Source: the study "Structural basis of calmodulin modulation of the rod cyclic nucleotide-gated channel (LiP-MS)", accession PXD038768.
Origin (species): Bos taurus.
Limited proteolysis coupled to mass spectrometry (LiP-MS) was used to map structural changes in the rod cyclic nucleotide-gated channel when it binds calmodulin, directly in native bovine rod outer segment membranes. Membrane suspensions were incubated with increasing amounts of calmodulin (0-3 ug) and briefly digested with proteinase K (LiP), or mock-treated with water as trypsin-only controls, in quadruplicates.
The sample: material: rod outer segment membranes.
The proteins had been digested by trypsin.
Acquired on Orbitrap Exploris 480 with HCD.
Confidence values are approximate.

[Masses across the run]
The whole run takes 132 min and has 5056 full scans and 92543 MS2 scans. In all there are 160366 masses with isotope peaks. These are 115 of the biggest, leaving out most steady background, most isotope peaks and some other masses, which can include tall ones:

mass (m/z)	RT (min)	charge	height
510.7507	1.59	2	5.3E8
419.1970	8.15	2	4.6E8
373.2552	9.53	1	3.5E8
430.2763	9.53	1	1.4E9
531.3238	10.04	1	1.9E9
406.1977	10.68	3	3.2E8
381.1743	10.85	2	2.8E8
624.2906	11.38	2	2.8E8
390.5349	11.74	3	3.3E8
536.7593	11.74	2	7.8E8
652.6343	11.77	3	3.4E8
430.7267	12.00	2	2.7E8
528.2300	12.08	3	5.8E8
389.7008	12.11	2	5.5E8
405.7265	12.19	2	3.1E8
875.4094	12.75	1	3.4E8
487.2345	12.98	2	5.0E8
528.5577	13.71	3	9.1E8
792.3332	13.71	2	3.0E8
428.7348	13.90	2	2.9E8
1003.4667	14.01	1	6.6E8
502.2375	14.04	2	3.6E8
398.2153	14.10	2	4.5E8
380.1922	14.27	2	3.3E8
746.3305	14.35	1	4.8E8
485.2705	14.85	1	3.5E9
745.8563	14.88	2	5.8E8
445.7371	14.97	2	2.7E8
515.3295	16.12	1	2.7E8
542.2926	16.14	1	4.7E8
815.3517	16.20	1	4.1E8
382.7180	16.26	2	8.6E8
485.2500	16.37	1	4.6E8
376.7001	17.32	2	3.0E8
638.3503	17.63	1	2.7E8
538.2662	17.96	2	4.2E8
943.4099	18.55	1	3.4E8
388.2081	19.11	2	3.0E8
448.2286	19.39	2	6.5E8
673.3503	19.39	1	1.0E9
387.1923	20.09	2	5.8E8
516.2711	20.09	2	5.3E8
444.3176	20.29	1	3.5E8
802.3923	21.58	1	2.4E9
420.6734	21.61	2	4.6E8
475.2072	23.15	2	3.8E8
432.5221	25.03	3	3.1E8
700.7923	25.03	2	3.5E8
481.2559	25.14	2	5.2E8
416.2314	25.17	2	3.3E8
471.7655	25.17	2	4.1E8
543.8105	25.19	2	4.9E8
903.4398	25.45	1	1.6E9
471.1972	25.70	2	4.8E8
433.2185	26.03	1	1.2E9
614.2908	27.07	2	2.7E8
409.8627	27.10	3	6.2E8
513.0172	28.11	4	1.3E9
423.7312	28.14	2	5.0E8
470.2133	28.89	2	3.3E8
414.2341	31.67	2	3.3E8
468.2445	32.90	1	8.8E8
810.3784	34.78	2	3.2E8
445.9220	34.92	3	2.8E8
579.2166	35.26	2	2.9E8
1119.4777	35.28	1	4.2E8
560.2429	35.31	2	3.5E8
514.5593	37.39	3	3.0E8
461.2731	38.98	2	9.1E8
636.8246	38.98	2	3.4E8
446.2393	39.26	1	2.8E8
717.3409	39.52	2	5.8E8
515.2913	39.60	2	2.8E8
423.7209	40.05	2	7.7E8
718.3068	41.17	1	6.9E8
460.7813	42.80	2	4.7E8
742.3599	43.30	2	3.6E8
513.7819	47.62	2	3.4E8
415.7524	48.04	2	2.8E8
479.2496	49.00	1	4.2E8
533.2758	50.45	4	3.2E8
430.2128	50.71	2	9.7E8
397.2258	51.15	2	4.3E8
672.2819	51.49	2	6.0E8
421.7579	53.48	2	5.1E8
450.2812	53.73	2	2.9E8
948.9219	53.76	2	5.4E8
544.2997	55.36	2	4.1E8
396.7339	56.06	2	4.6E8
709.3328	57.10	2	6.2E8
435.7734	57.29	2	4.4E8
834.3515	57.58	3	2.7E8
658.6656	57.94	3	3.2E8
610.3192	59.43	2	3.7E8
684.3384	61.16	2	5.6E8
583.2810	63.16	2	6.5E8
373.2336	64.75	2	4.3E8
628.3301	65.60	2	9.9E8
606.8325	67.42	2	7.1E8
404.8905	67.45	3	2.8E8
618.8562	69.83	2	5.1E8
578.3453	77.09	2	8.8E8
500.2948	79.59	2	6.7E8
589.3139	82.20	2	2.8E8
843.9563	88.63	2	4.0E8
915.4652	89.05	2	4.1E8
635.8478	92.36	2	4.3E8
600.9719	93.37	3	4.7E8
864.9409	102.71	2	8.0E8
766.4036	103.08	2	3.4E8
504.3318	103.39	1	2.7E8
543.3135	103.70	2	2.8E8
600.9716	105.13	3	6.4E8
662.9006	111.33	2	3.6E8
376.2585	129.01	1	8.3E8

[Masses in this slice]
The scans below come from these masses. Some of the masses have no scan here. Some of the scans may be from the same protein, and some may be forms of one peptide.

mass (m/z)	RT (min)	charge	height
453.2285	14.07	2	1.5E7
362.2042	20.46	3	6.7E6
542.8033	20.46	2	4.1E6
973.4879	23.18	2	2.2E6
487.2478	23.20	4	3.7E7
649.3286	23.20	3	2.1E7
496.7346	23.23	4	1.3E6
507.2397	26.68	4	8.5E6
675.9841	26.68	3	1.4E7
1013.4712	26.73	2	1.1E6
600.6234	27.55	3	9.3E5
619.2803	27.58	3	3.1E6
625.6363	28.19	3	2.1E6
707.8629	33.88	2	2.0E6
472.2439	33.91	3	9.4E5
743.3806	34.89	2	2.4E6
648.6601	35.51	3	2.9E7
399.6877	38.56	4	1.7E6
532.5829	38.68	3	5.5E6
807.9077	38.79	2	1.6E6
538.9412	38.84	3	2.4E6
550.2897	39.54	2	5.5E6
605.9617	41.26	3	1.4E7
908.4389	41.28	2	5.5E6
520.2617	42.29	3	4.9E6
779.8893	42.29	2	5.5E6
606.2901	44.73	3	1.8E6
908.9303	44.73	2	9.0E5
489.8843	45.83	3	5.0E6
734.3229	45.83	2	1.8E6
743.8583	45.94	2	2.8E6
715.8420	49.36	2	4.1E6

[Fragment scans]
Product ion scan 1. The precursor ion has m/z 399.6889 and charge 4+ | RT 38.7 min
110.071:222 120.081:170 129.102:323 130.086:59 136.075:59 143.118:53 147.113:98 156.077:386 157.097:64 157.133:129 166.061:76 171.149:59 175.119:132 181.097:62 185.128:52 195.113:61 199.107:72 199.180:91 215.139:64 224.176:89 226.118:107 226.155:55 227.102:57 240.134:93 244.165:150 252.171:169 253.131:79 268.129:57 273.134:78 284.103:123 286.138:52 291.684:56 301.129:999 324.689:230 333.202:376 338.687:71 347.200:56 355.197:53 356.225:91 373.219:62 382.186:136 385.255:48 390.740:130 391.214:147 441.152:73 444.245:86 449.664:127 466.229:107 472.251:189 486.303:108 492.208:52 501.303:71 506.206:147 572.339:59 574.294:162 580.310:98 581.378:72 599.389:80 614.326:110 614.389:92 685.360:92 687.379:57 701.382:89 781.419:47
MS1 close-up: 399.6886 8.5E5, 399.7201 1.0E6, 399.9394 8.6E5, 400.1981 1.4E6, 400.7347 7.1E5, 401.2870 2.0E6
Top candidate: KGASDANTDLIGGNPK + a calcium ion in place of two protons (+37.947 Da) (site open)
ID confidence: 40%
Source protein: Monocarboxylate transporter 1 (SLC16A1, Q3MHW6), if the peptide is right
Peak labels: 120.081 [b3-H2O²⁺] | 129.102 [y1-H2O] | 130.086 [y1-NH3] | 147.113 [y1] | 226.155 [y2-H2O] | 240.134 [b3-NH3] | 244.165 [y2] | 441.152 [b9-NH3²⁺] | 449.664 [b9²⁺] | 472.251 [y5] | 506.206 [b10²⁺]

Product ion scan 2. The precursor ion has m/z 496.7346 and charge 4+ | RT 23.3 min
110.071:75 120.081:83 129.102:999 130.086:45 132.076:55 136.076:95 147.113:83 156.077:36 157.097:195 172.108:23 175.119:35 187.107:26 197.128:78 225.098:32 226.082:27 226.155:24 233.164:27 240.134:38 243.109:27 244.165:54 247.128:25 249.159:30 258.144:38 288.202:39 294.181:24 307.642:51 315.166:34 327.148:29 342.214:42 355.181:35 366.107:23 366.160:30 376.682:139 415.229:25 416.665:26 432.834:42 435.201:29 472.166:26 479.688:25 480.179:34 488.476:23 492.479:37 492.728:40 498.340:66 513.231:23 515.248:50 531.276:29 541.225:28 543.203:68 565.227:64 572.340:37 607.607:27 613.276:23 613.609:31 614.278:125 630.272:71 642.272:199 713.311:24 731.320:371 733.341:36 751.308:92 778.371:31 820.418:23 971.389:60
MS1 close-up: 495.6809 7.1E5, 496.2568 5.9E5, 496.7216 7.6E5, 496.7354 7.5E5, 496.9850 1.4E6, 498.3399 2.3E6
Top candidate: KESKDEETNVDVAEKPK and a calcium ion in place of two protons (+37.947 Da), position not fixed by the fragments
ID confidence: 40%
Source protein: Monocarboxylate transporter 1 (SLC16A1, Q3MHW6), if the peptide is right
Peak labels: 129.102 [y1-H2O] | 130.086 [y1-NH3] | 147.113 [y1] | 226.155 [y2-H2O] | 240.134 [b2-H2O] | 244.165 [y2] | 258.144 [b2] | 492.479 [parent-NH3⁴⁺] | 492.728 [parent-NH3⁴⁺ iso1] | 572.340 [y5] | 613.276 [b16³⁺] | 613.609 [b16³⁺ iso1]

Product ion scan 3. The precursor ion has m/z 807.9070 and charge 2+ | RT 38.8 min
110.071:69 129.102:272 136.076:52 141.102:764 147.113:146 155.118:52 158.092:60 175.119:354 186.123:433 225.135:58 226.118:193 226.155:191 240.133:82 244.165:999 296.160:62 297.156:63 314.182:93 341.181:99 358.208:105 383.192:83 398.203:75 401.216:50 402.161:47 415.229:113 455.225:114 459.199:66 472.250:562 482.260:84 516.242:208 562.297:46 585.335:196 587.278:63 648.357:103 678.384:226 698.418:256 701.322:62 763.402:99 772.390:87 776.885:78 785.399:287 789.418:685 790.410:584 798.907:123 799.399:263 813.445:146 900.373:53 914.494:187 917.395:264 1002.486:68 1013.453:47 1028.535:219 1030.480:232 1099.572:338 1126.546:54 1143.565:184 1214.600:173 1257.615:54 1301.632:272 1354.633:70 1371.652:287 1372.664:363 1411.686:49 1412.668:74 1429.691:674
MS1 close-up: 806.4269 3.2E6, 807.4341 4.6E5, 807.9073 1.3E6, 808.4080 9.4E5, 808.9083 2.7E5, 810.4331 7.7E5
Top candidate: [+57.0215]-KGASDANTDLIGGNPK
ID confidence: 85%
Source protein: Monocarboxylate transporter 1 (SLC16A1, Q3MHW6)
Peak labels: 129.102 [y1-H2O] | 147.113 [y1] | 186.123 [b1] | 225.135 [b2-H2O] | 226.118 [b2-NH3] | 226.155 [y2-H2O] | 244.165 [y2] | 297.156 [b3-NH3] | 314.182 [b3] | 341.181 [y3-NH3] | 358.208 [y3] | 398.203 [y4-NH3] | 401.216 [b4] | 402.161 [int. DANT] | 415.229 [y4] | 455.225 [y5-NH3] | 459.199 [b9²⁺] | 472.250 [y5] | 516.242 [b5] | 585.335 [y6] | 587.278 [b6] | 698.418 [y7] | 701.322 [b7] | 798.907 [parent-H2O²⁺] | 799.399 [parent-NH3²⁺] | 813.445 [y8] | 900.373 [b9-NH3] | 914.494 [y9] | 917.395 [b9] | 1002.486 [a10] | 1013.453 [b10-NH3] | 1028.535 [y10] | 1030.480 [b10] | 1099.572 [y11] | 1126.546 [b11-NH3] | 1143.565 [b11] | 1214.600 [y12] | 1257.615 [b13] | 1301.632 [y13] | 1354.633 [b14-NH3] | 1371.652 [b14] | 1372.664 [y14] | 1411.686 [y15-H2O] | 1412.668 [y15-NH3] | 1429.691 [y15]

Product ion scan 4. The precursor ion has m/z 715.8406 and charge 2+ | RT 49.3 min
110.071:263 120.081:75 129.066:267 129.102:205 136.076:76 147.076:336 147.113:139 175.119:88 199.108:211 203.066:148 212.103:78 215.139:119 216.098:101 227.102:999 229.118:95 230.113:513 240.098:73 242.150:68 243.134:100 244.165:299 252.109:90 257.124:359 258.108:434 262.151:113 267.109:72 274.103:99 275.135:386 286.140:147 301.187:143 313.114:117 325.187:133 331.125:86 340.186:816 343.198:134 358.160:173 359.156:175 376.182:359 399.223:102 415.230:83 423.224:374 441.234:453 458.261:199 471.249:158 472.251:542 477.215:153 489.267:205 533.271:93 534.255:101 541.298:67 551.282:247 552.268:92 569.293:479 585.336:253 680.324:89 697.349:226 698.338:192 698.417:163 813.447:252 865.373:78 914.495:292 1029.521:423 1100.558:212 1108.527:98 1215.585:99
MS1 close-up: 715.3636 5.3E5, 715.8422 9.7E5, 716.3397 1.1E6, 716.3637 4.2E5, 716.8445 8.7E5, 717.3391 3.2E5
Against scan 3, this peptide measures about 184.13 Da lighter. Shared peaks include scan 3's y1, y2, y4, y5, y6, y7, y8 and y9.
Top candidate: GASDAN[+0.9840]TDLIGGNPK
ID confidence: 98%
Source protein: Monocarboxylate transporter 1 (SLC16A1, Q3MHW6)
Peak labels: 129.066 [b2] | 129.102 [y1-H2O] | 147.113 [y1] | 216.098 [b3] | 244.165 [y2] | 274.103 [int. ASD] | 313.114 [b4-H2O] | 331.125 [b4] | 399.223 [int. DLIG] | 415.230 [y4] | 472.251 [y5] | 585.336 [y6] | 698.417 [y7] | 813.447 [y8] | 914.495 [y9] | 1029.521 [y10] | 1100.558 [y11] | 1215.585 [y12]

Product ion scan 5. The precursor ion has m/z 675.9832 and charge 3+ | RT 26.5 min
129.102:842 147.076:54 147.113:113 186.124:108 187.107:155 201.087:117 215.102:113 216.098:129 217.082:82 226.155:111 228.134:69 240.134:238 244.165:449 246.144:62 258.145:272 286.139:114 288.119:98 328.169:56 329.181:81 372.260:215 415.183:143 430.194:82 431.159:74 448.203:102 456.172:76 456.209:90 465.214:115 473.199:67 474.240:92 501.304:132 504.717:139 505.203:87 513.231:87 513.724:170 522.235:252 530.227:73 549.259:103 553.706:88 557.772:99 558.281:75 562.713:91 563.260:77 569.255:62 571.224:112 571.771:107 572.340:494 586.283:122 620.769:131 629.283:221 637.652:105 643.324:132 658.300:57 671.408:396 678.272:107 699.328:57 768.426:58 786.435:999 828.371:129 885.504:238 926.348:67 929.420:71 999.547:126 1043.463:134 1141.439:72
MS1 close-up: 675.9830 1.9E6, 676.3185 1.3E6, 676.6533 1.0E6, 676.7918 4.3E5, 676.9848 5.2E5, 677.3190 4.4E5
Top candidate: KES[+79.9663]KDEETNVDVAEKPK
ID confidence: 95%
Source protein: Monocarboxylate transporter 1 (SLC16A1, Q3MHW6)
Peak labels: 129.102 [y1-H2O] | 147.113 [y1] | 187.107 [int. VD-CO] | 201.087 [int. AE] | 215.102 [int. VD] | 216.098 [int. TN] | 226.155 [y2-H2O] | 228.134 [b4-H3PO4²⁺] | 240.134 [b2-H2O] | 244.165 [y2] | 258.145 [b2] | 286.139 [int. DVA] | 329.181 [int. AEK] | 372.260 [y3] | 415.183 [int. DVAE] | 430.194 [int. TNVD] | 465.214 [b8-H3PO4²⁺] | 501.304 [y4] | 522.235 [b9-H3PO4²⁺] | 562.713 [b9-NH3²⁺] | 571.224 [b9²⁺] | 571.771 [b10-H3PO4²⁺] | 572.340 [y5] | 629.283 [b11-H3PO4²⁺] | 643.324 [parent-H3PO4³⁺] | 671.408 [y6] | 678.272 [b11²⁺] | 699.328 [b6-H3PO4] | 768.426 [y7-H2O] | 786.435 [y7] | 828.371 [b7-H3PO4] | 885.504 [y8] | 926.348 [b7] | 929.420 [b8-H3PO4] | 999.547 [y9] | 1043.463 [b9-H3PO4] | 1141.439 [b9]

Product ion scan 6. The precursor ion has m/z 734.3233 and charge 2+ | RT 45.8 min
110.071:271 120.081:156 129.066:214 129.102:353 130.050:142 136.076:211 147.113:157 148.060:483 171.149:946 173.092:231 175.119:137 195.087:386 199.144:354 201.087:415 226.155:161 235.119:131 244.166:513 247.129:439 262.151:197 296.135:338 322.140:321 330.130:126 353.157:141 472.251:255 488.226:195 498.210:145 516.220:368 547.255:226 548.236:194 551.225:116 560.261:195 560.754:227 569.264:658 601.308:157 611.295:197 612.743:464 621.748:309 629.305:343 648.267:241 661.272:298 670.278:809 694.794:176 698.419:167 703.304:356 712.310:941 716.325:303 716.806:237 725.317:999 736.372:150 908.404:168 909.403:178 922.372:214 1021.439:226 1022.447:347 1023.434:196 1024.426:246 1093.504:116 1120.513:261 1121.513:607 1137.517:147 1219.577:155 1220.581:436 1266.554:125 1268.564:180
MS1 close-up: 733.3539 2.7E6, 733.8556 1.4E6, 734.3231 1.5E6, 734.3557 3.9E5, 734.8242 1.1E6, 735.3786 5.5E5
Top candidate: GASDANTDLIGGNPK, carrying a calcium ion in place of two protons (+37.947 Da) at an undetermined site
ID confidence: 40%
Source protein: Monocarboxylate transporter 1 (SLC16A1, Q3MHW6), if the peptide is right
Peak labels: 129.066 [b2] | 129.102 [y1-H2O] | 147.113 [y1] | 226.155 [y2-H2O] | 244.166 [y2] | 472.251 [y5] | 560.261 [y11-H2O²⁺] | 560.754 [y11-NH3²⁺] | 569.264 [y11²⁺] | 698.419 [y7] | 725.317 [parent-H2O²⁺] | 1137.517 [y11]

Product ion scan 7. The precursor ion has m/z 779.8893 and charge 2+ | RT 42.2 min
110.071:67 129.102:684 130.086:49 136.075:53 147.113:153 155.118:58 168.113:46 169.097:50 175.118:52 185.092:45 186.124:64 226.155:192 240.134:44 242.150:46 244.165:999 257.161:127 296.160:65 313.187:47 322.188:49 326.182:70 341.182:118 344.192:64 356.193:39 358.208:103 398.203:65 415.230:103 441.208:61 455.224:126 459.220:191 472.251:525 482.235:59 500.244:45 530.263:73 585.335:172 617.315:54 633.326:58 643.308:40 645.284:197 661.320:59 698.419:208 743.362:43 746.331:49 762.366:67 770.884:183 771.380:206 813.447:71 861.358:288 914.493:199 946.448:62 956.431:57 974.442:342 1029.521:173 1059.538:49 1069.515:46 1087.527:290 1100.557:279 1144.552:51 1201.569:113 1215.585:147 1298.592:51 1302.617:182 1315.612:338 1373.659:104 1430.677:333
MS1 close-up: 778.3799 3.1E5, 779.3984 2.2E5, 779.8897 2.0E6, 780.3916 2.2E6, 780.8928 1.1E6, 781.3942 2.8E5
Against scan 3, this peptide measures about 56.04 Da lighter. The peaks in common include that scan's y2, y3, y4, y5, y6, y7, y8 and y9. Shifted by that mass: scan 3's b7 to 645.284, b9 to 861.358, b10 to 974.442, b11 to 1087.527, b13 to 1201.569.
Top candidate: KGASDAN[+0.9840]TDLIGGNPK
ID confidence: 99%
Source protein: Monocarboxylate transporter 1 (SLC16A1, Q3MHW6)
Peak labels: 129.102 [y1-H2O] | 130.086 [y1-NH3] | 147.113 [y1] | 168.113 [b2-H2O] | 169.097 [b2-NH3] | 186.124 [b2] | 226.155 [y2-H2O] | 240.134 [b3-NH3] | 244.165 [y2] | 257.161 [b3] | 326.182 [b4-H2O] | 341.182 [y3-NH3] | 344.192 [b4] | 358.208 [y3] | 398.203 [y4-NH3] | 415.230 [y4] | 441.208 [b5-H2O] | 455.224 [y5-NH3] | 459.220 [b5] | 472.251 [y5] | 585.335 [y6] | 645.284 [b7] | 698.419 [y7] | 746.331 [b8] | 770.884 [parent-H2O²⁺] | 771.380 [parent-NH3²⁺] | 813.447 [y8] | 861.358 [b9] | 914.493 [y9] | 946.448 [a10] | 956.431 [b10-H2O] | 974.442 [b10] | 1029.521 [y10] | 1059.538 [a11] | 1069.515 [b11-H2O] | 1087.527 [b11] | 1100.557 [y11] | 1144.552 [b12] | 1201.569 [b13] | 1215.585 [y12] | 1298.592 [b14-NH3] | 1302.617 [y13] | 1315.612 [b14] | 1373.659 [y14] | 1430.677 [y15]

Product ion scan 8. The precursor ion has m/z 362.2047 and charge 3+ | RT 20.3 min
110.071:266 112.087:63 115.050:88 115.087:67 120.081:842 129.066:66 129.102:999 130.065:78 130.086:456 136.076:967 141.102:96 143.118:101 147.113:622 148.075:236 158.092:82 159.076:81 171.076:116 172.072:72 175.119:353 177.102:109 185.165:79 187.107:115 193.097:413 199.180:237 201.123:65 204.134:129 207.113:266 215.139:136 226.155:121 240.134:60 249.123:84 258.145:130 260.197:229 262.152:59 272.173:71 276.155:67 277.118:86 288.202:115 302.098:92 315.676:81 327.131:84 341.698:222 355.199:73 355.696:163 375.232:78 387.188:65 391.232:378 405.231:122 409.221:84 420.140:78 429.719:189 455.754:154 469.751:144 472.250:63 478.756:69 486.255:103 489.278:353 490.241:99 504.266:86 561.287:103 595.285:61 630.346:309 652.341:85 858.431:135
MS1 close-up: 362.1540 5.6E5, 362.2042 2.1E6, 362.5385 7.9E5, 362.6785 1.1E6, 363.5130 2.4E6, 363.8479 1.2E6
Top candidate: LIGGNPKEEK
ID confidence: 99%
Source protein: Monocarboxylate transporter 1 (SLC16A1, Q3MHW6)
Peak labels: 129.102 [y1-H2O] | 130.086 [y1-NH3] | 147.113 [y1] | 199.180 [a2] | 258.145 [y2-H2O] | 276.155 [y2] | 315.676 [y5²⁺] | 355.199 [int. PKE] | 387.188 [y3-H2O] | 405.231 [b8²⁺] | 429.719 [y8²⁺] | 469.751 [b9²⁺] | 630.346 [y5] | 858.431 [y8]

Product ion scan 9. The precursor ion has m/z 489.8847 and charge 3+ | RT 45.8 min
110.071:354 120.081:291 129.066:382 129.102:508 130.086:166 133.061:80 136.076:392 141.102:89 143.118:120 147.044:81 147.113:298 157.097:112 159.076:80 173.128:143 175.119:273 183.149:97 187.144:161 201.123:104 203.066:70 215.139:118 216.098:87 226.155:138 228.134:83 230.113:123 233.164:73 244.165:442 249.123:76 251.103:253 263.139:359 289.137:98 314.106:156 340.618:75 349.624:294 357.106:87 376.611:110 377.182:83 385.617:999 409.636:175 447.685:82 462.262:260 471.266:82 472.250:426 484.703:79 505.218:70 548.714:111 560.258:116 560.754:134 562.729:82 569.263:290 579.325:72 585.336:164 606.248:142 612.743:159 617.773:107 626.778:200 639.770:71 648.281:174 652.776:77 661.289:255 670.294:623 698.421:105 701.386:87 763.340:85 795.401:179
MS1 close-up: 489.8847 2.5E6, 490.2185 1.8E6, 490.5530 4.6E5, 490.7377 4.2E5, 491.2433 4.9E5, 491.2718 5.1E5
Compared with scan 4, this peptide measures about 36.97 Da heavier. Shared peaks include scan 4's b2, b3, y1, y2, y5, y6 and y7.
Top candidate: GASDANTDLIGGNPK, carrying a calcium ion in place of two protons (+37.947 Da) at an undetermined site
ID confidence: 90%
Source protein: Monocarboxylate transporter 1 (SLC16A1, Q3MHW6)
Peak labels: 129.066 [b2] | 129.102 [y1-H2O] | 130.086 [y1-NH3] | 147.113 [y1] | 216.098 [b3] | 226.155 [y2-H2O] | 228.134 [int. IGG] | 244.165 [y2] | 472.250 [y5] | 560.258 [y11-H2O²⁺] | 560.754 [y11-NH3²⁺] | 569.263 [y11²⁺] | 585.336 [y6] | 617.773 [y12-H2O²⁺] | 626.778 [y12²⁺] | 661.289 [y13-H2O²⁺] | 670.294 [y13²⁺] | 698.421 [y7]

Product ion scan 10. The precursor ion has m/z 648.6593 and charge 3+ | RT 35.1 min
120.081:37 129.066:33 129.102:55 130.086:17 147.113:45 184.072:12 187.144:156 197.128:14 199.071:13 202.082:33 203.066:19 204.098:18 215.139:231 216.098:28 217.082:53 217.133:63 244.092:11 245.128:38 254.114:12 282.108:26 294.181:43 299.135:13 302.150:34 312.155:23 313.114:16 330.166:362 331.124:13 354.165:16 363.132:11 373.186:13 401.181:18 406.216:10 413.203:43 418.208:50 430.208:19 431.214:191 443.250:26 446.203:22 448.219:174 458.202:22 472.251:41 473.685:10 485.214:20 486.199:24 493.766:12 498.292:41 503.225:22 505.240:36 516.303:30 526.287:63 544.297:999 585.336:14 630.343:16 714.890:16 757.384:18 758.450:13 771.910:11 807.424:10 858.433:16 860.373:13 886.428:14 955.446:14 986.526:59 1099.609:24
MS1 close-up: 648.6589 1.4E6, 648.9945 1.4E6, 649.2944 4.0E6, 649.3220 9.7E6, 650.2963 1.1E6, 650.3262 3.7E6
Against scan 9, this peptide measures about 476.32 Da heavier. Shared peaks include that scan's b2, b3 and y1. Shifted by that mass, divided by the ion's charge: scan 9's y11²⁺ to 807.424 (y15²⁺ here).
Top candidate: GASDANTDLIGGNPKEEKK
ID confidence: 90%
Source protein: Monocarboxylate transporter 1 (SLC16A1, Q3MHW6)
Peak labels: 129.066 [b2] | 129.102 [y1-H2O] | 130.086 [y1-NH3] | 147.113 [y1] | 216.098 [b3] | 313.114 [b4-H2O] | 331.124 [b4] | 493.766 [y9²⁺] | 714.890 [y13²⁺] | 771.910 [y14²⁺] | 807.424 [y15²⁺] | 986.526 [y9] | 1099.609 [y10]

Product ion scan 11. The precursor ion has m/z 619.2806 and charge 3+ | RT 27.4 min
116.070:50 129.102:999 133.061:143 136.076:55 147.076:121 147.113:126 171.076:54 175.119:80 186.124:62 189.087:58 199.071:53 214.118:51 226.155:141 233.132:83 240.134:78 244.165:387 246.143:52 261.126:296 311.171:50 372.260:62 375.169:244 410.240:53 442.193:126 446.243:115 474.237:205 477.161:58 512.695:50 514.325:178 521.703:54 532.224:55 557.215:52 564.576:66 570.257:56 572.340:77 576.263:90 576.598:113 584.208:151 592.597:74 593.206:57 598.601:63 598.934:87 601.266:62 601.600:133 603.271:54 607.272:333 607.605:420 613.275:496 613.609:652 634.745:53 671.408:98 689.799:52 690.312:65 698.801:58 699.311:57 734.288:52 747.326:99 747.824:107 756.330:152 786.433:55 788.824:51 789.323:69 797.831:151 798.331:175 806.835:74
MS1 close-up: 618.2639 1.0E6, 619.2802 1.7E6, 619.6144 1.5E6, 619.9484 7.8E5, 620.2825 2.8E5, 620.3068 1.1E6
Top candidate: ESKDEETNVDVAEKPK, carrying a calcium ion in place of two protons (+37.947 Da) at an undetermined site
ID confidence: 40%
Source protein: Monocarboxylate transporter 1 (SLC16A1, Q3MHW6), if the peptide is right
Peak labels: 129.102 [y1-H2O] | 147.113 [y1] | 189.087 [a2] | 199.071 [b2-H2O] | 226.155 [y2-H2O] | 244.165 [y2] | 372.260 [y3] | 442.193 [b4-H2O] | 477.161 [b8-H2O²⁺] | 572.340 [y5] | 576.263 [y15³⁺] | 576.598 [y15³⁺ iso1] | 584.208 [b10-H2O²⁺] | 613.275 [parent-H2O³⁺] | 613.609 [parent-NH3³⁺] | 671.408 [y6] | 747.326 [y13-H2O²⁺] | 747.824 [y13-NH3²⁺] | 756.330 [y13²⁺] | 786.433 [y7] | 797.831 [b14-H2O²⁺] | 798.331 [b14-H2O²⁺ iso1] | 806.835 [b14²⁺]

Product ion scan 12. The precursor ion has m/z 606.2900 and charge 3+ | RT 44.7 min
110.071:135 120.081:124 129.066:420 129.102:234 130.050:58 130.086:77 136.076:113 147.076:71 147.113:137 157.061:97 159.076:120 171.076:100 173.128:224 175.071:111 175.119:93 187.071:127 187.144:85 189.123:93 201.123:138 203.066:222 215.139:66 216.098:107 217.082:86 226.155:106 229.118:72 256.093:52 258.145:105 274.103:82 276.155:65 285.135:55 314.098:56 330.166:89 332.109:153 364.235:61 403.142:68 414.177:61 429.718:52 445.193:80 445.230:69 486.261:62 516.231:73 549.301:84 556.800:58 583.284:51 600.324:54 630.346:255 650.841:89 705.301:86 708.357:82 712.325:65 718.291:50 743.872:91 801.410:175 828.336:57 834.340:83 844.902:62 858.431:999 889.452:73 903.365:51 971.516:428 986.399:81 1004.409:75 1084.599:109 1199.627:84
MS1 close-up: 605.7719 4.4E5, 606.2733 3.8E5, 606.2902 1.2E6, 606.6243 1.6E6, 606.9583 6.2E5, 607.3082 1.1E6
Relative to scan 4, the neutral mass is about 386.18 Da heavier. The peaks in common include that scan's b2, b3 and y1. Moved by the same mass: that scan's y2 to 630.346 (y5 here), y4 to 801.410 (y7 here), y5 to 858.431 (y8 here), y6 to 971.516 (y9 here), y7 to 1084.599 (y10 here).
Top candidate: GASDAN[+0.9840]TDLIGGNPKEEK
ID confidence: 95%
Source protein: Monocarboxylate transporter 1 (SLC16A1, Q3MHW6)
Peak labels: 129.066 [b2] | 129.102 [y1-H2O] | 130.086 [y1-NH3] | 147.113 [y1] | 159.076 [int. AS] | 175.071 [int. SD-CO] | 187.071 [int. DA] | 201.123 [int. DL-CO] | 203.066 [int. SD] | 216.098 [b3] | 217.082 [int. N[+0.9840]T] | 226.155 [int. PK] | 229.118 [int. DL] | 256.093 [int. ASD-H2O] | 258.145 [y2-H2O] | 274.103 [int. ASD] | 276.155 [y2] | 314.098 [int. N[+0.9840]TD-H2O] | 330.166 [int. TDL] | 332.109 [int. N[+0.9840]TD] | 403.142 [int. DAN[+0.9840]T] | 429.718 [y8²⁺] | 445.193 [int. N[+0.9840]TDL] | 486.261 [y9²⁺] | 630.346 [y5] | 650.841 [y12²⁺] | 708.357 [y13²⁺] | 743.872 [y14²⁺] | 801.410 [y7] | 828.336 [b9-H2O] | 844.902 [y16²⁺] | 858.431 [y8] | 971.516 [y9] | 1084.599 [y10] | 1199.627 [y11]

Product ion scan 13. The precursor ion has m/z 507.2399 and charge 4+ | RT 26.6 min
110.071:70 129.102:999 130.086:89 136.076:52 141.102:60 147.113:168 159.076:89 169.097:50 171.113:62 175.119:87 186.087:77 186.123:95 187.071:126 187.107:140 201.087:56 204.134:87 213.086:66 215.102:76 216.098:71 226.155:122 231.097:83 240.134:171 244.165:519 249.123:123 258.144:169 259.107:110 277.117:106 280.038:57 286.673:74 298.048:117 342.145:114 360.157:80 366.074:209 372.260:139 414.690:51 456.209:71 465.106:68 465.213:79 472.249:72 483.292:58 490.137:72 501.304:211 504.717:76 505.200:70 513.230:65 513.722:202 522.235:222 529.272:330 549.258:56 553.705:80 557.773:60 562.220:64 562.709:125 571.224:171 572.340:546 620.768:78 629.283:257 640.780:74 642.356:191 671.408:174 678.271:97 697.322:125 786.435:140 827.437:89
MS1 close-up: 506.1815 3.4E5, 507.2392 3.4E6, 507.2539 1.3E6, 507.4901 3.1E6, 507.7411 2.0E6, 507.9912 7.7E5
The same neutral mass as scan 5, at another charge and at about the same time. The peaks in common include that scan's b11²⁺, y1, y2, y3, y4, y5, y6 and y7.
Top candidate: KES[+79.9663]KDEETNVDVAEKPK
ID confidence: 90%
Source protein: Monocarboxylate transporter 1 (SLC16A1, Q3MHW6)
Peak labels: 129.102 [y1-H2O] | 130.086 [y1-NH3] | 147.113 [y1] | 171.113 [int. VA] | 187.107 [int. VD-CO] | 201.087 [int. AE] | 213.086 [int. ET-H2O] | 215.102 [int. VD] | 216.098 [int. TN] | 226.155 [y2-H2O] | 231.097 [int. ET] | 240.134 [b2-H2O] | 244.165 [y2] | 258.144 [b2] | 286.673 [y5²⁺] | 372.260 [y3] | 414.690 [b7-H3PO4²⁺] | 465.213 [b8-H3PO4²⁺] | 483.292 [y4-H2O] | 501.304 [y4] | 505.200 [b8-H2O²⁺] | 522.235 [b9-H3PO4²⁺] | 562.220 [b9-H2O²⁺] | 562.709 [b9-NH3²⁺] | 571.224 [b9²⁺] | 572.340 [y5] | 629.283 [b11-H3PO4²⁺] | 671.408 [y6] | 678.271 [b11²⁺] | 786.435 [y7]

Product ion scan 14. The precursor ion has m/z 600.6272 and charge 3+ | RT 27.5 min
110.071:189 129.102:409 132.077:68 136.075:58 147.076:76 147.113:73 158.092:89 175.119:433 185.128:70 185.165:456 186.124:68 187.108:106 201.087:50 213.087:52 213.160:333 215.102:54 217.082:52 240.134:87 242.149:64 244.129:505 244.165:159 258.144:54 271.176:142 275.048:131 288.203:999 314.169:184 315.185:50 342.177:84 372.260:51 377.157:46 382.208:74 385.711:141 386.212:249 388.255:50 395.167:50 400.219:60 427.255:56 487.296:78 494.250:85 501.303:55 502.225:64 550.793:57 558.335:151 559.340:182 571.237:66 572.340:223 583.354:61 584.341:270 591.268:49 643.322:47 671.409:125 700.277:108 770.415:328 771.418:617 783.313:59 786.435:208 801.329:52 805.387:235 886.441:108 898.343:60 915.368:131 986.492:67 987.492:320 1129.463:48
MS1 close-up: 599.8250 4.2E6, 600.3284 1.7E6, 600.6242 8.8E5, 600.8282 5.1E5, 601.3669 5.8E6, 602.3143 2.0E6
Top candidate: ESKD[-18.0106]EETNVDVAEKPK
ID confidence: 30%
Could also be: ESKDEE[-18.0106]TNVDVAEKPK (confidence 25%); ESKDE[-18.0106]ETNVDVAEKPK (confidence 20%); ESKDEET[-18.0106]NVDVAEKPK (confidence 10%)
The peaks do not settle the modification site.
Source protein: Monocarboxylate transporter 1 (SLC16A1, Q3MHW6)
Peak labels under the best match: 129.102 [y1-H2O] | 147.113 [y1] | 213.087 [b4-NH3²⁺] | 217.082 [b2] | 242.149 [y4-H2O²⁺] | 244.165 [y2] | 372.260 [y3] | 501.303 [y4] | 571.237 [b5] | 572.340 [y5] | 671.409 [y6] | 700.277 [b6] | 783.313 [b7-H2O] | 786.435 [y7] | 801.329 [b7] | 898.343 [b8-NH3] | 915.368 [b8] | 1129.463 [b10]

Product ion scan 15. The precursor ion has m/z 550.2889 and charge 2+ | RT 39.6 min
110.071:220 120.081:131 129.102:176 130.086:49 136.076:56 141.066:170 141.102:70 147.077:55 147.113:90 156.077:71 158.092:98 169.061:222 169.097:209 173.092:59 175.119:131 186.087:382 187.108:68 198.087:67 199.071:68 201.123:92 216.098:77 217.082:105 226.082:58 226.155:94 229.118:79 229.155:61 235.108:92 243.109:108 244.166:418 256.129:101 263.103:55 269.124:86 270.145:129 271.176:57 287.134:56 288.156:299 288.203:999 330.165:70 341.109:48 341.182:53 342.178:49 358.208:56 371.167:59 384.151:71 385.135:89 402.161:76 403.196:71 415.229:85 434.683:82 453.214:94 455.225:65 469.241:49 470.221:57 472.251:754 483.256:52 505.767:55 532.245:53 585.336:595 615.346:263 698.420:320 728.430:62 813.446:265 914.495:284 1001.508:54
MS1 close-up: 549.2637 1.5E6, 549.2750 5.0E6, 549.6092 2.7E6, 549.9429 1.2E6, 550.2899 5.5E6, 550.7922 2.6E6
Against scan 3, this peptide measures about 515.24 Da lighter. Shared peaks include that scan's y2, y3, y4, y5, y6, y7, y8 and y9. Shifted by that mass: that scan's b7 to 186.087 (b2 here), b9 to 402.161 (b4 here).
Top candidate: ANTDLIGGNPK
ID confidence: 99%
Source protein: Monocarboxylate transporter 1 (SLC16A1, Q3MHW6)
Peak labels: 129.102 [y1-H2O] | 130.086 [y1-NH3] | 147.113 [y1] | 158.092 [a2] | 169.061 [b2-NH3] | 186.087 [b2] | 198.087 [int. NT-H2O] | 199.071 [int. TD-H2O] | 201.123 [int. DL-CO] | 216.098 [int. NT] | 217.082 [int. TD] | 226.155 [y2-H2O] | 229.118 [int. DL] | 244.166 [y2] | 269.124 [b3-H2O] | 287.134 [b3] | 330.165 [int. TDL] | 341.182 [y3-NH3] | 342.178 [int. IGGN] | 358.208 [y3] | 384.151 [b4-H2O] | 385.135 [b4-NH3] | 402.161 [b4] | 415.229 [y4] | 455.225 [y5-NH3] | 472.251 [y5] | 505.767 [y10-H2O²⁺] | 585.336 [y6] | 698.420 [y7] | 813.446 [y8] | 914.495 [y9]

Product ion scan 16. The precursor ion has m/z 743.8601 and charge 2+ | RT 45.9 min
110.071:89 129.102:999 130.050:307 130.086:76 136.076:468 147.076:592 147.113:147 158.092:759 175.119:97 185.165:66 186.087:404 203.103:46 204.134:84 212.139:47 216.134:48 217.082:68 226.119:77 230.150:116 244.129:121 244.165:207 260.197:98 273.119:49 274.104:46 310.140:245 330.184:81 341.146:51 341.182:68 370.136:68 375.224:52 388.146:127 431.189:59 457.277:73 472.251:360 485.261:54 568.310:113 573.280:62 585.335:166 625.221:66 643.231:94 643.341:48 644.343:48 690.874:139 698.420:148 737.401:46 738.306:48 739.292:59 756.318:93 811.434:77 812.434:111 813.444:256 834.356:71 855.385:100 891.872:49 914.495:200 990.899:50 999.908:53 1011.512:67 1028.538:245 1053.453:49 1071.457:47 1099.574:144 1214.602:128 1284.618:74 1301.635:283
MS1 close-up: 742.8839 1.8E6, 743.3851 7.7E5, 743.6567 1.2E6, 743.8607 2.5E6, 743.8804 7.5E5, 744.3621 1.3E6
Compared with scan 9, the neutral mass is about 19.07 Da heavier. The peaks in common include scan 9's y1, y2, y5, y6 and y7.
Top candidate: [+57.0215]-GASDANTDLIGGNPK
ID confidence: 70%
Source protein: Monocarboxylate transporter 1 (SLC16A1, Q3MHW6), if the peptide is right
Peak labels: 129.102 [y1-H2O] | 130.086 [y1-NH3] | 147.113 [y1] | 158.092 [a2] | 186.087 [b2] | 217.082 [int. TD] | 244.165 [y2] | 273.119 [b3] | 274.104 [int. ASD] | 341.182 [y3-NH3] | 370.136 [b4-H2O] | 388.146 [b4] | 472.251 [y5] | 568.310 [y6-NH3] | 585.335 [y6] | 698.420 [y7] | 813.444 [y8] | 914.495 [y9] | 1011.512 [y10-NH3] | 1028.538 [y10] | 1099.574 [y11] | 1214.602 [y12] | 1284.618 [y13-NH3] | 1301.635 [y13]

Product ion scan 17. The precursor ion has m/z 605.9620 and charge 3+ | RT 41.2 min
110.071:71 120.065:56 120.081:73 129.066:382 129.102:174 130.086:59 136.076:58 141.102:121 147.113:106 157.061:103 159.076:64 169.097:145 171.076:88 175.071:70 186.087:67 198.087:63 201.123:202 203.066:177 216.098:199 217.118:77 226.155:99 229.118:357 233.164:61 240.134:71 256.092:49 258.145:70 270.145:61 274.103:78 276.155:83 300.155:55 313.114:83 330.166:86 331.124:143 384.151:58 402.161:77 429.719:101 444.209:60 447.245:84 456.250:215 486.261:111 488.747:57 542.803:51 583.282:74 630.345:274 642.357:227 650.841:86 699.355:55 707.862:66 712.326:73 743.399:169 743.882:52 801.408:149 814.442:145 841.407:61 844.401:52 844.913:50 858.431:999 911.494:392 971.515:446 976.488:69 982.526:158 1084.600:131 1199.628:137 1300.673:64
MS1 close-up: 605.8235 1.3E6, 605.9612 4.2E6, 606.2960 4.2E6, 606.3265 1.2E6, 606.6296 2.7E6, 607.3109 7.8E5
Relative to scan 12, this peptide measures about 0.98 Da lighter. The peaks in common include that scan's y7, y8, y8²⁺, y9, y9²⁺, y10, y11 and y12²⁺. Shifted by that mass, divided by the ion's charge: that scan's y13²⁺ to 707.862.
Top candidate: GASDANTDLIGGNPKEEK
ID confidence: 99%
Source protein: Monocarboxylate transporter 1 (SLC16A1, Q3MHW6)
Peak labels: 129.066 [b2] | 129.102 [y1-H2O] | 130.086 [y1-NH3] | 147.113 [y1] | 159.076 [int. AS] | 175.071 [int. SD-CO] | 186.087 [int. AN] | 198.087 [b3-H2O] | 201.123 [int. DL-CO] | 203.066 [int. SD] | 216.098 [b3] | 226.155 [int. PK] | 229.118 [int. DL] | 256.092 [int. ASD-H2O] | 258.145 [y2-H2O] | 274.103 [int. ASD] | 276.155 [y2] | 313.114 [b4-H2O] | 330.166 [int. TDL] | 331.124 [b4] | 384.151 [b5-H2O] | 402.161 [b5] | 429.719 [y8²⁺] | 444.209 [int. NTDL] | 486.261 [y9²⁺] | 542.803 [y10²⁺] | 630.345 [y5] | 650.841 [y12²⁺] | 699.355 [y13-NH3²⁺] | 707.862 [y13²⁺] | 801.408 [y7] | 841.407 [y8-NH3] | 858.431 [y8] | 971.515 [y9] | 1084.600 [y10] | 1199.628 [y11] | 1300.673 [y12]

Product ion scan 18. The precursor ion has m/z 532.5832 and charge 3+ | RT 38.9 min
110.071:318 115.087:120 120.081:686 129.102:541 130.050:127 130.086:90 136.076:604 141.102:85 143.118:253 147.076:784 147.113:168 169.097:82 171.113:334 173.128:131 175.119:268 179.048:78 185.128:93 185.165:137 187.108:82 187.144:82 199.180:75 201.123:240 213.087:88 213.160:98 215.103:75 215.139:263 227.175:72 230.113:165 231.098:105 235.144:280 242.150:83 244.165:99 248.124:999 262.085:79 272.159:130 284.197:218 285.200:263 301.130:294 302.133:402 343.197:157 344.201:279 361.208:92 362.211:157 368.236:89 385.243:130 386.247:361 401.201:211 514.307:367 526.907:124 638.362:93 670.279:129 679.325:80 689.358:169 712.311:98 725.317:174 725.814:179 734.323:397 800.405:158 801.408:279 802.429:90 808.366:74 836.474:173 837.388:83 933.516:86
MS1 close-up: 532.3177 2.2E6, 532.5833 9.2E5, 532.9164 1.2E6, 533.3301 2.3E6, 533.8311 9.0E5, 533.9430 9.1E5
Top candidate: unidentified

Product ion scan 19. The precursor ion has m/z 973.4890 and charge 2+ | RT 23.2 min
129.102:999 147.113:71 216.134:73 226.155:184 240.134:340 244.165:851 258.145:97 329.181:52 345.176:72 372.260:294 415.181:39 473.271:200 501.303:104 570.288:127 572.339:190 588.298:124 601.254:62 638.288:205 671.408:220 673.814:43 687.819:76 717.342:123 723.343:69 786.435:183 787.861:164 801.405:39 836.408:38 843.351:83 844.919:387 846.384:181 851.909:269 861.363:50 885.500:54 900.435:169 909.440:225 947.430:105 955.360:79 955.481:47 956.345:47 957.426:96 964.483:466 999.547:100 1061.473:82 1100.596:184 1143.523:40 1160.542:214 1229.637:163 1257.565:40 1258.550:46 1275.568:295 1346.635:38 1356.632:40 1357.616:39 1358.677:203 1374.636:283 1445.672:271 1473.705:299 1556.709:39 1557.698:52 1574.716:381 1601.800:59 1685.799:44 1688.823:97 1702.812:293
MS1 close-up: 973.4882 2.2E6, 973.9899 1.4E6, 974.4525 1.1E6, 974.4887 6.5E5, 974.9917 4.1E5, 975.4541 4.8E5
Against scan 5, this peptide measures about 79.96 Da lighter. The peaks in common include that scan's y2, y3, y4, y5, y6, y7, y8 and y9. Moved by the same mass, divided by the ion's charge: that scan's b7 to 846.384, b9 to 1061.473, b11²⁺ to 638.288.
Top candidate: KESKDEETNVDVAEKPK
ID confidence: 99%
Source protein: Monocarboxylate transporter 1 (SLC16A1, Q3MHW6)
Peak labels: 129.102 [y1-H2O] | 147.113 [y1] | 216.134 [int. SK] | 226.155 [y2-H2O] | 240.134 [b2-H2O] | 244.165 [y2] | 258.145 [b2] | 329.181 [int. AEK] | 345.176 [b3] | 372.260 [y3] | 415.181 [int. DVAE] | 473.271 [b4] | 501.303 [y4] | 570.288 [b5-H2O] | 572.339 [y5] | 588.298 [b5] | 638.288 [b11²⁺] | 671.408 [y6] | 687.819 [b12²⁺] | 717.342 [b6] | 723.343 [b13²⁺] | 786.435 [y7] | 787.861 [b14²⁺] | 801.405 [y14²⁺] | 836.408 [y15-NH3²⁺] | 844.919 [y15²⁺] | 846.384 [b7] | 851.909 [b15²⁺] | 885.500 [y8] | 900.435 [b16²⁺] | 909.440 [y16²⁺] | 947.430 [b8] | 964.483 [parent-H2O²⁺] | 999.547 [y9] | 1061.473 [b9] | 1100.596 [y10] | 1143.523 [b10-NH3] | 1160.542 [b10] | 1229.637 [y11] | 1257.565 [b11-H2O] | 1258.550 [b11-NH3] | 1275.568 [b11] | 1346.635 [a12] | 1356.632 [b12-H2O] | 1357.616 [b12-NH3] | 1358.677 [y12] | 1374.636 [b12] | 1445.672 [b13] | 1473.705 [y13] | 1556.709 [b14-H2O] | 1557.698 [b14-NH3] | 1574.716 [b14] | 1601.800 [y14] | 1685.799 [b15-NH3] | 1688.823 [y15] | 1702.812 [b15]

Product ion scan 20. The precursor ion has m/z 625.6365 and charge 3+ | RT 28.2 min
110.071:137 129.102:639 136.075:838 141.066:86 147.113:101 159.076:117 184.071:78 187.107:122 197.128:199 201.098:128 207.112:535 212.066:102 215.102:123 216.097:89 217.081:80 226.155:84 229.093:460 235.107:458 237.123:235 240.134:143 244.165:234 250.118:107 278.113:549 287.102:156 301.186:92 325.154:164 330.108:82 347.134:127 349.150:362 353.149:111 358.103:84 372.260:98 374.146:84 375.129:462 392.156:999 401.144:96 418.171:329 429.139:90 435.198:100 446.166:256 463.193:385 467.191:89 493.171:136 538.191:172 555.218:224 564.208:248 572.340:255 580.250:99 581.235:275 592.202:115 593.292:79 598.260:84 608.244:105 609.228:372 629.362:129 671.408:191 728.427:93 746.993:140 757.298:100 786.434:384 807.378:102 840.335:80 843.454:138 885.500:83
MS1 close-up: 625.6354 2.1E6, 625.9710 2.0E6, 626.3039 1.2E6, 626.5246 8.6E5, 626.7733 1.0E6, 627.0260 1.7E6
Top candidate: ESK[+57.0215]DEETNVDVAEKPK
ID confidence: 10%
Could also be: ESKD[+57.0215]EETNVDVAEKPK (confidence 10%); ESKDE[+57.0215]ETNVDVAEKPK (confidence 5%); ESKDEE[+57.0215]TNVDVAEKPK (confidence 5%)
The peaks do not settle the modification site.
Source protein: Monocarboxylate transporter 1 (SLC16A1, Q3MHW6), if the peptide is right
Peak labels under the best match: 129.102 [y1-H2O] | 147.113 [y1] | 217.081 [b2] | 226.155 [y2-H2O] | 244.165 [y2] | 372.260 [y3] | 572.340 [y5] | 671.408 [y6] | 757.298 [b6-H2O] | 786.434 [y7] | 885.500 [y8]

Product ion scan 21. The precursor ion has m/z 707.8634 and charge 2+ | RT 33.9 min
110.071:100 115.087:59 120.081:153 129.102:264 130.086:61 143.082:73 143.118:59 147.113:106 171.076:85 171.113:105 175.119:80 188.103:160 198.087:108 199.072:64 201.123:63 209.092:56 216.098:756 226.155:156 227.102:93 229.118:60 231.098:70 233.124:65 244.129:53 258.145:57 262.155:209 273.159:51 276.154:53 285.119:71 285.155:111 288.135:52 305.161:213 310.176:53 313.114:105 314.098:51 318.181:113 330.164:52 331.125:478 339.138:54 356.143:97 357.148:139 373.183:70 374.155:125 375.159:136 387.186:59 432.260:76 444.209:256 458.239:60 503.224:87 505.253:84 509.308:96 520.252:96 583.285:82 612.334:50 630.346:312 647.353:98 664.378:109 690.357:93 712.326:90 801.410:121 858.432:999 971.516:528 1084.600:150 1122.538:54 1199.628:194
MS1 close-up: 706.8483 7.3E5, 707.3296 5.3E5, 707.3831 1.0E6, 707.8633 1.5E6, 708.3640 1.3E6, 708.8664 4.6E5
Relative to scan 8, this peptide measures about 330.12 Da heavier. Recurring here: scan 8's y1, y2, y5 and y8.
Top candidate: NTDLIGGNPKEEK
ID confidence: 99%
Source protein: Monocarboxylate transporter 1 (SLC16A1, Q3MHW6)
Peak labels: 129.102 [y1-H2O] | 130.086 [y1-NH3] | 143.118 [int. IG-CO] | 147.113 [y1] | 171.113 [int. IG] | 188.103 [a2] | 198.087 [b2-H2O] | 199.072 [b2-NH3] | 201.123 [int. DL-CO] | 216.098 [b2] | 226.155 [int. PK] | 229.118 [int. DL] | 258.145 [y2-H2O] | 276.154 [y2] | 313.114 [b3-H2O] | 314.098 [b3-NH3] | 330.164 [int. TDL] | 331.125 [b3] | 387.186 [y3-H2O] | 444.209 [b4] | 612.334 [y5-H2O] | 630.346 [y5] | 801.410 [y7] | 858.432 [y8] | 971.516 [y9] | 1084.600 [y10] | 1122.538 [b11-NH3] | 1199.628 [y11]

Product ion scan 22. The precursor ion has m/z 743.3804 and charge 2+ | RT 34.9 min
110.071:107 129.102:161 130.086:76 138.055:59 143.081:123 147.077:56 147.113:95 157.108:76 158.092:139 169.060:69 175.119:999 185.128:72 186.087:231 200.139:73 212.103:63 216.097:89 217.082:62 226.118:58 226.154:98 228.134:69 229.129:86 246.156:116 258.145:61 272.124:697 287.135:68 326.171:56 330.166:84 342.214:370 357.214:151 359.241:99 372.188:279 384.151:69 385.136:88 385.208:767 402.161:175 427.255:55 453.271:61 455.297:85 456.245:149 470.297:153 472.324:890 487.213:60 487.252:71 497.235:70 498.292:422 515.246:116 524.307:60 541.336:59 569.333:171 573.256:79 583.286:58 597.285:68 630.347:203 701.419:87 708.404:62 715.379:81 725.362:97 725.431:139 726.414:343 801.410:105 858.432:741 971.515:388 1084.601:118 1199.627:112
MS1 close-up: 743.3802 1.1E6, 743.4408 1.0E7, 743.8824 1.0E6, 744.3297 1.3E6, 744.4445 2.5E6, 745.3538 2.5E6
Relative to scan 21, the neutral mass is about 71.03 Da heavier. The peaks in common include that scan's y1, y5, y7, y8, y9, y10 and y11. Moved by the same mass: scan 21's b2 to 287.135 (b3 here), b3 to 402.161 (b4 here), b4 to 515.246 (b5 here).
Top candidate: ANTDLIGGNPKEEK
ID confidence: 99%
Source protein: Monocarboxylate transporter 1 (SLC16A1, Q3MHW6)
Peak labels: 129.102 [y1-H2O] | 130.086 [y1-NH3] | 147.113 [y1] | 158.092 [a2] | 169.060 [b2-NH3] | 186.087 [b2] | 228.134 [int. IGG] | 258.145 [y2-H2O] | 287.135 [b3] | 330.166 [int. TDL] | 384.151 [b4-H2O] | 385.136 [b4-NH3] | 402.161 [b4] | 487.252 [a5] | 497.235 [b5-H2O] | 515.246 [b5] | 630.347 [y5] | 801.410 [y7] | 858.432 [y8] | 971.515 [y9] | 1084.601 [y10] | 1199.627 [y11]

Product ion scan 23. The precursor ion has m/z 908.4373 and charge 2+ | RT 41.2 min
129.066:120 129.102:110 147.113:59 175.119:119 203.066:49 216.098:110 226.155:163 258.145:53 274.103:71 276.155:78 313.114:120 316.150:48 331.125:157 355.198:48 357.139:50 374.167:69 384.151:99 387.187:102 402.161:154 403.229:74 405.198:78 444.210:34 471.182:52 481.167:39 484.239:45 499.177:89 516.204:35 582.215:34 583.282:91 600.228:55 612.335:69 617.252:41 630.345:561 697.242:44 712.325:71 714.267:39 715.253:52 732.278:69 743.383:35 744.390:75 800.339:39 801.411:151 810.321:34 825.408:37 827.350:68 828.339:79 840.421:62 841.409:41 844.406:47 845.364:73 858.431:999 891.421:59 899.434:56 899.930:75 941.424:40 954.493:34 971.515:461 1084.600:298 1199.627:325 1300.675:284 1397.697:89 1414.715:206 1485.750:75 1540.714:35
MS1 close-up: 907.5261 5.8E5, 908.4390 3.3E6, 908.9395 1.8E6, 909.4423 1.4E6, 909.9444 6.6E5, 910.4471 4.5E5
Same neutral mass as scan 17, at another charge and at about the same time. Shared peaks include scan 17's y2, y5, y7, y8, y9, y10, y11 and y12.
Top candidate: GASDANTDLIGGNPKEEK
ID confidence: 99%
Source protein: Monocarboxylate transporter 1 (SLC16A1, Q3MHW6)
Peak labels: 129.066 [b2] | 129.102 [y1-H2O] | 147.113 [y1] | 203.066 [int. SD] | 216.098 [b3] | 226.155 [int. PK] | 258.145 [y2-H2O] | 274.103 [int. ASD] | 276.155 [y2] | 313.114 [b4-H2O] | 331.125 [b4] | 355.198 [int. PKE] | 374.167 [a5] | 384.151 [b5-H2O] | 387.187 [y3-H2O] | 402.161 [b5] | 405.198 [y3] | 444.210 [int. NTDL] | 484.239 [int. PKEE] | 499.177 [b6-NH3] | 516.204 [b6] | 600.228 [b7-NH3] | 612.335 [y5-H2O] | 617.252 [b7] | 630.345 [y5] | 714.267 [b8-H2O] | 715.253 [b8-NH3] | 732.278 [b8] | 743.383 [y14²⁺] | 744.390 [y6] | 801.411 [y7] | 827.350 [b9-H2O] | 828.339 [b9-NH3] | 840.421 [y8-H2O] | 841.409 [y8-NH3] | 844.406 [y16²⁺] | 845.364 [b9] | 858.431 [y8] | 899.434 [parent-H2O²⁺] | 899.930 [parent-NH3²⁺] | 941.424 [b10-NH3] | 954.493 [y9-NH3] | 971.515 [y9] | 1084.600 [y10] | 1199.627 [y11] | 1300.675 [y12] | 1397.697 [y13-NH3] | 1414.715 [y13] | 1485.750 [y14] | 1540.714 [b16]

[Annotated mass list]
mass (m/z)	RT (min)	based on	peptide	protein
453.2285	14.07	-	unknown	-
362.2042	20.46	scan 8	LIGGNPKEEK	SLC16A1
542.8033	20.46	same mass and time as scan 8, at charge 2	LIGGNPKEEK	SLC16A1
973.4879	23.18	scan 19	KESKDEETNVDVAEKPK	SLC16A1
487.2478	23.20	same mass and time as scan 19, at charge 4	KESKDEETNVDVAEKPK	SLC16A1
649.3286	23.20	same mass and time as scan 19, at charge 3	KESKDEETNVDVAEKPK	SLC16A1
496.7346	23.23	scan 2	KESKDEETNVDVAEKPK with a calcium ion in place of two protons (+37.947 Da) (unlocalised) (only a guess)	SLC16A1, if the peptide is right
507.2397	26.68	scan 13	KES[+79.9663]KDEETNVDVAEKPK	SLC16A1
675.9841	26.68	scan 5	KES[+79.9663]KDEETNVDVAEKPK	SLC16A1
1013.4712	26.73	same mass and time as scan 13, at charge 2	KES[+79.9663]KDEETNVDVAEKPK	SLC16A1
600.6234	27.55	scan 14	ESKD[-18.0106]EETNVDVAEKPK (site uncertain)	SLC16A1
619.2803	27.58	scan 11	ESKDEETNVDVAEKPK, carrying a calcium ion in place of two protons (+37.947 Da) at an undetermined site (only a guess)	SLC16A1, if the peptide is right
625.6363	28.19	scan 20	ESK[+57.0215]DEETNVDVAEKPK (only a guess)	SLC16A1, if the peptide is right
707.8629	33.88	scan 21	NTDLIGGNPKEEK	SLC16A1
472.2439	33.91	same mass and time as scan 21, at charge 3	NTDLIGGNPKEEK	SLC16A1
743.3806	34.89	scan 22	ANTDLIGGNPKEEK	SLC16A1
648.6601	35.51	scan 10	GASDANTDLIGGNPKEEKK	SLC16A1
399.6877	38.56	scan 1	KGASDANTDLIGGNPK + a calcium ion in place of two protons (+37.947 Da) (site open) (only a guess)	SLC16A1, if the peptide is right
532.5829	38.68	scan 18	unknown	-
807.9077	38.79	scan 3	[+57.0215]-KGASDANTDLIGGNPK	SLC16A1
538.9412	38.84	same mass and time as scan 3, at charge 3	[+57.0215]-KGASDANTDLIGGNPK	SLC16A1
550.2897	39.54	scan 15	ANTDLIGGNPK	SLC16A1
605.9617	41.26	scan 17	GASDANTDLIGGNPKEEK	SLC16A1
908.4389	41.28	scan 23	GASDANTDLIGGNPKEEK	SLC16A1
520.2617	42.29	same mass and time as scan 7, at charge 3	KGASDAN[+0.9840]TDLIGGNPK	SLC16A1
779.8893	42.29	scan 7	KGASDAN[+0.9840]TDLIGGNPK	SLC16A1
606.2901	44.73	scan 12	GASDAN[+0.9840]TDLIGGNPKEEK	SLC16A1
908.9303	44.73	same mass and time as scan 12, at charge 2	GASDAN[+0.9840]TDLIGGNPKEEK	SLC16A1
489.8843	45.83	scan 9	GASDANTDLIGGNPK and a calcium ion in place of two protons (+37.947 Da), position not fixed by the fragments	SLC16A1
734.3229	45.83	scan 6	GASDANTDLIGGNPK with a calcium ion in place of two protons (+37.947 Da) (unlocalised) (only a guess)	SLC16A1, if the peptide is right
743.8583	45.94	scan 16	[+57.0215]-GASDANTDLIGGNPK (uncertain)	SLC16A1, if the peptide is right
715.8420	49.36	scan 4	GASDAN[+0.9840]TDLIGGNPK	SLC16A1

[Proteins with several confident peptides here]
- Scans 3, 4, 5, 7, 8, 9, 10, 12, 13, 14, 15, 17, 19, 21, 22 and 23: 10 peptides of Monocarboxylate transporter 1 (SLC16A1, Q3MHW6). These scans cover residues 224-243 and 460-476 of its 501 residues. Scans 1, 2, 6, 11, 16 and 20 may belong here too.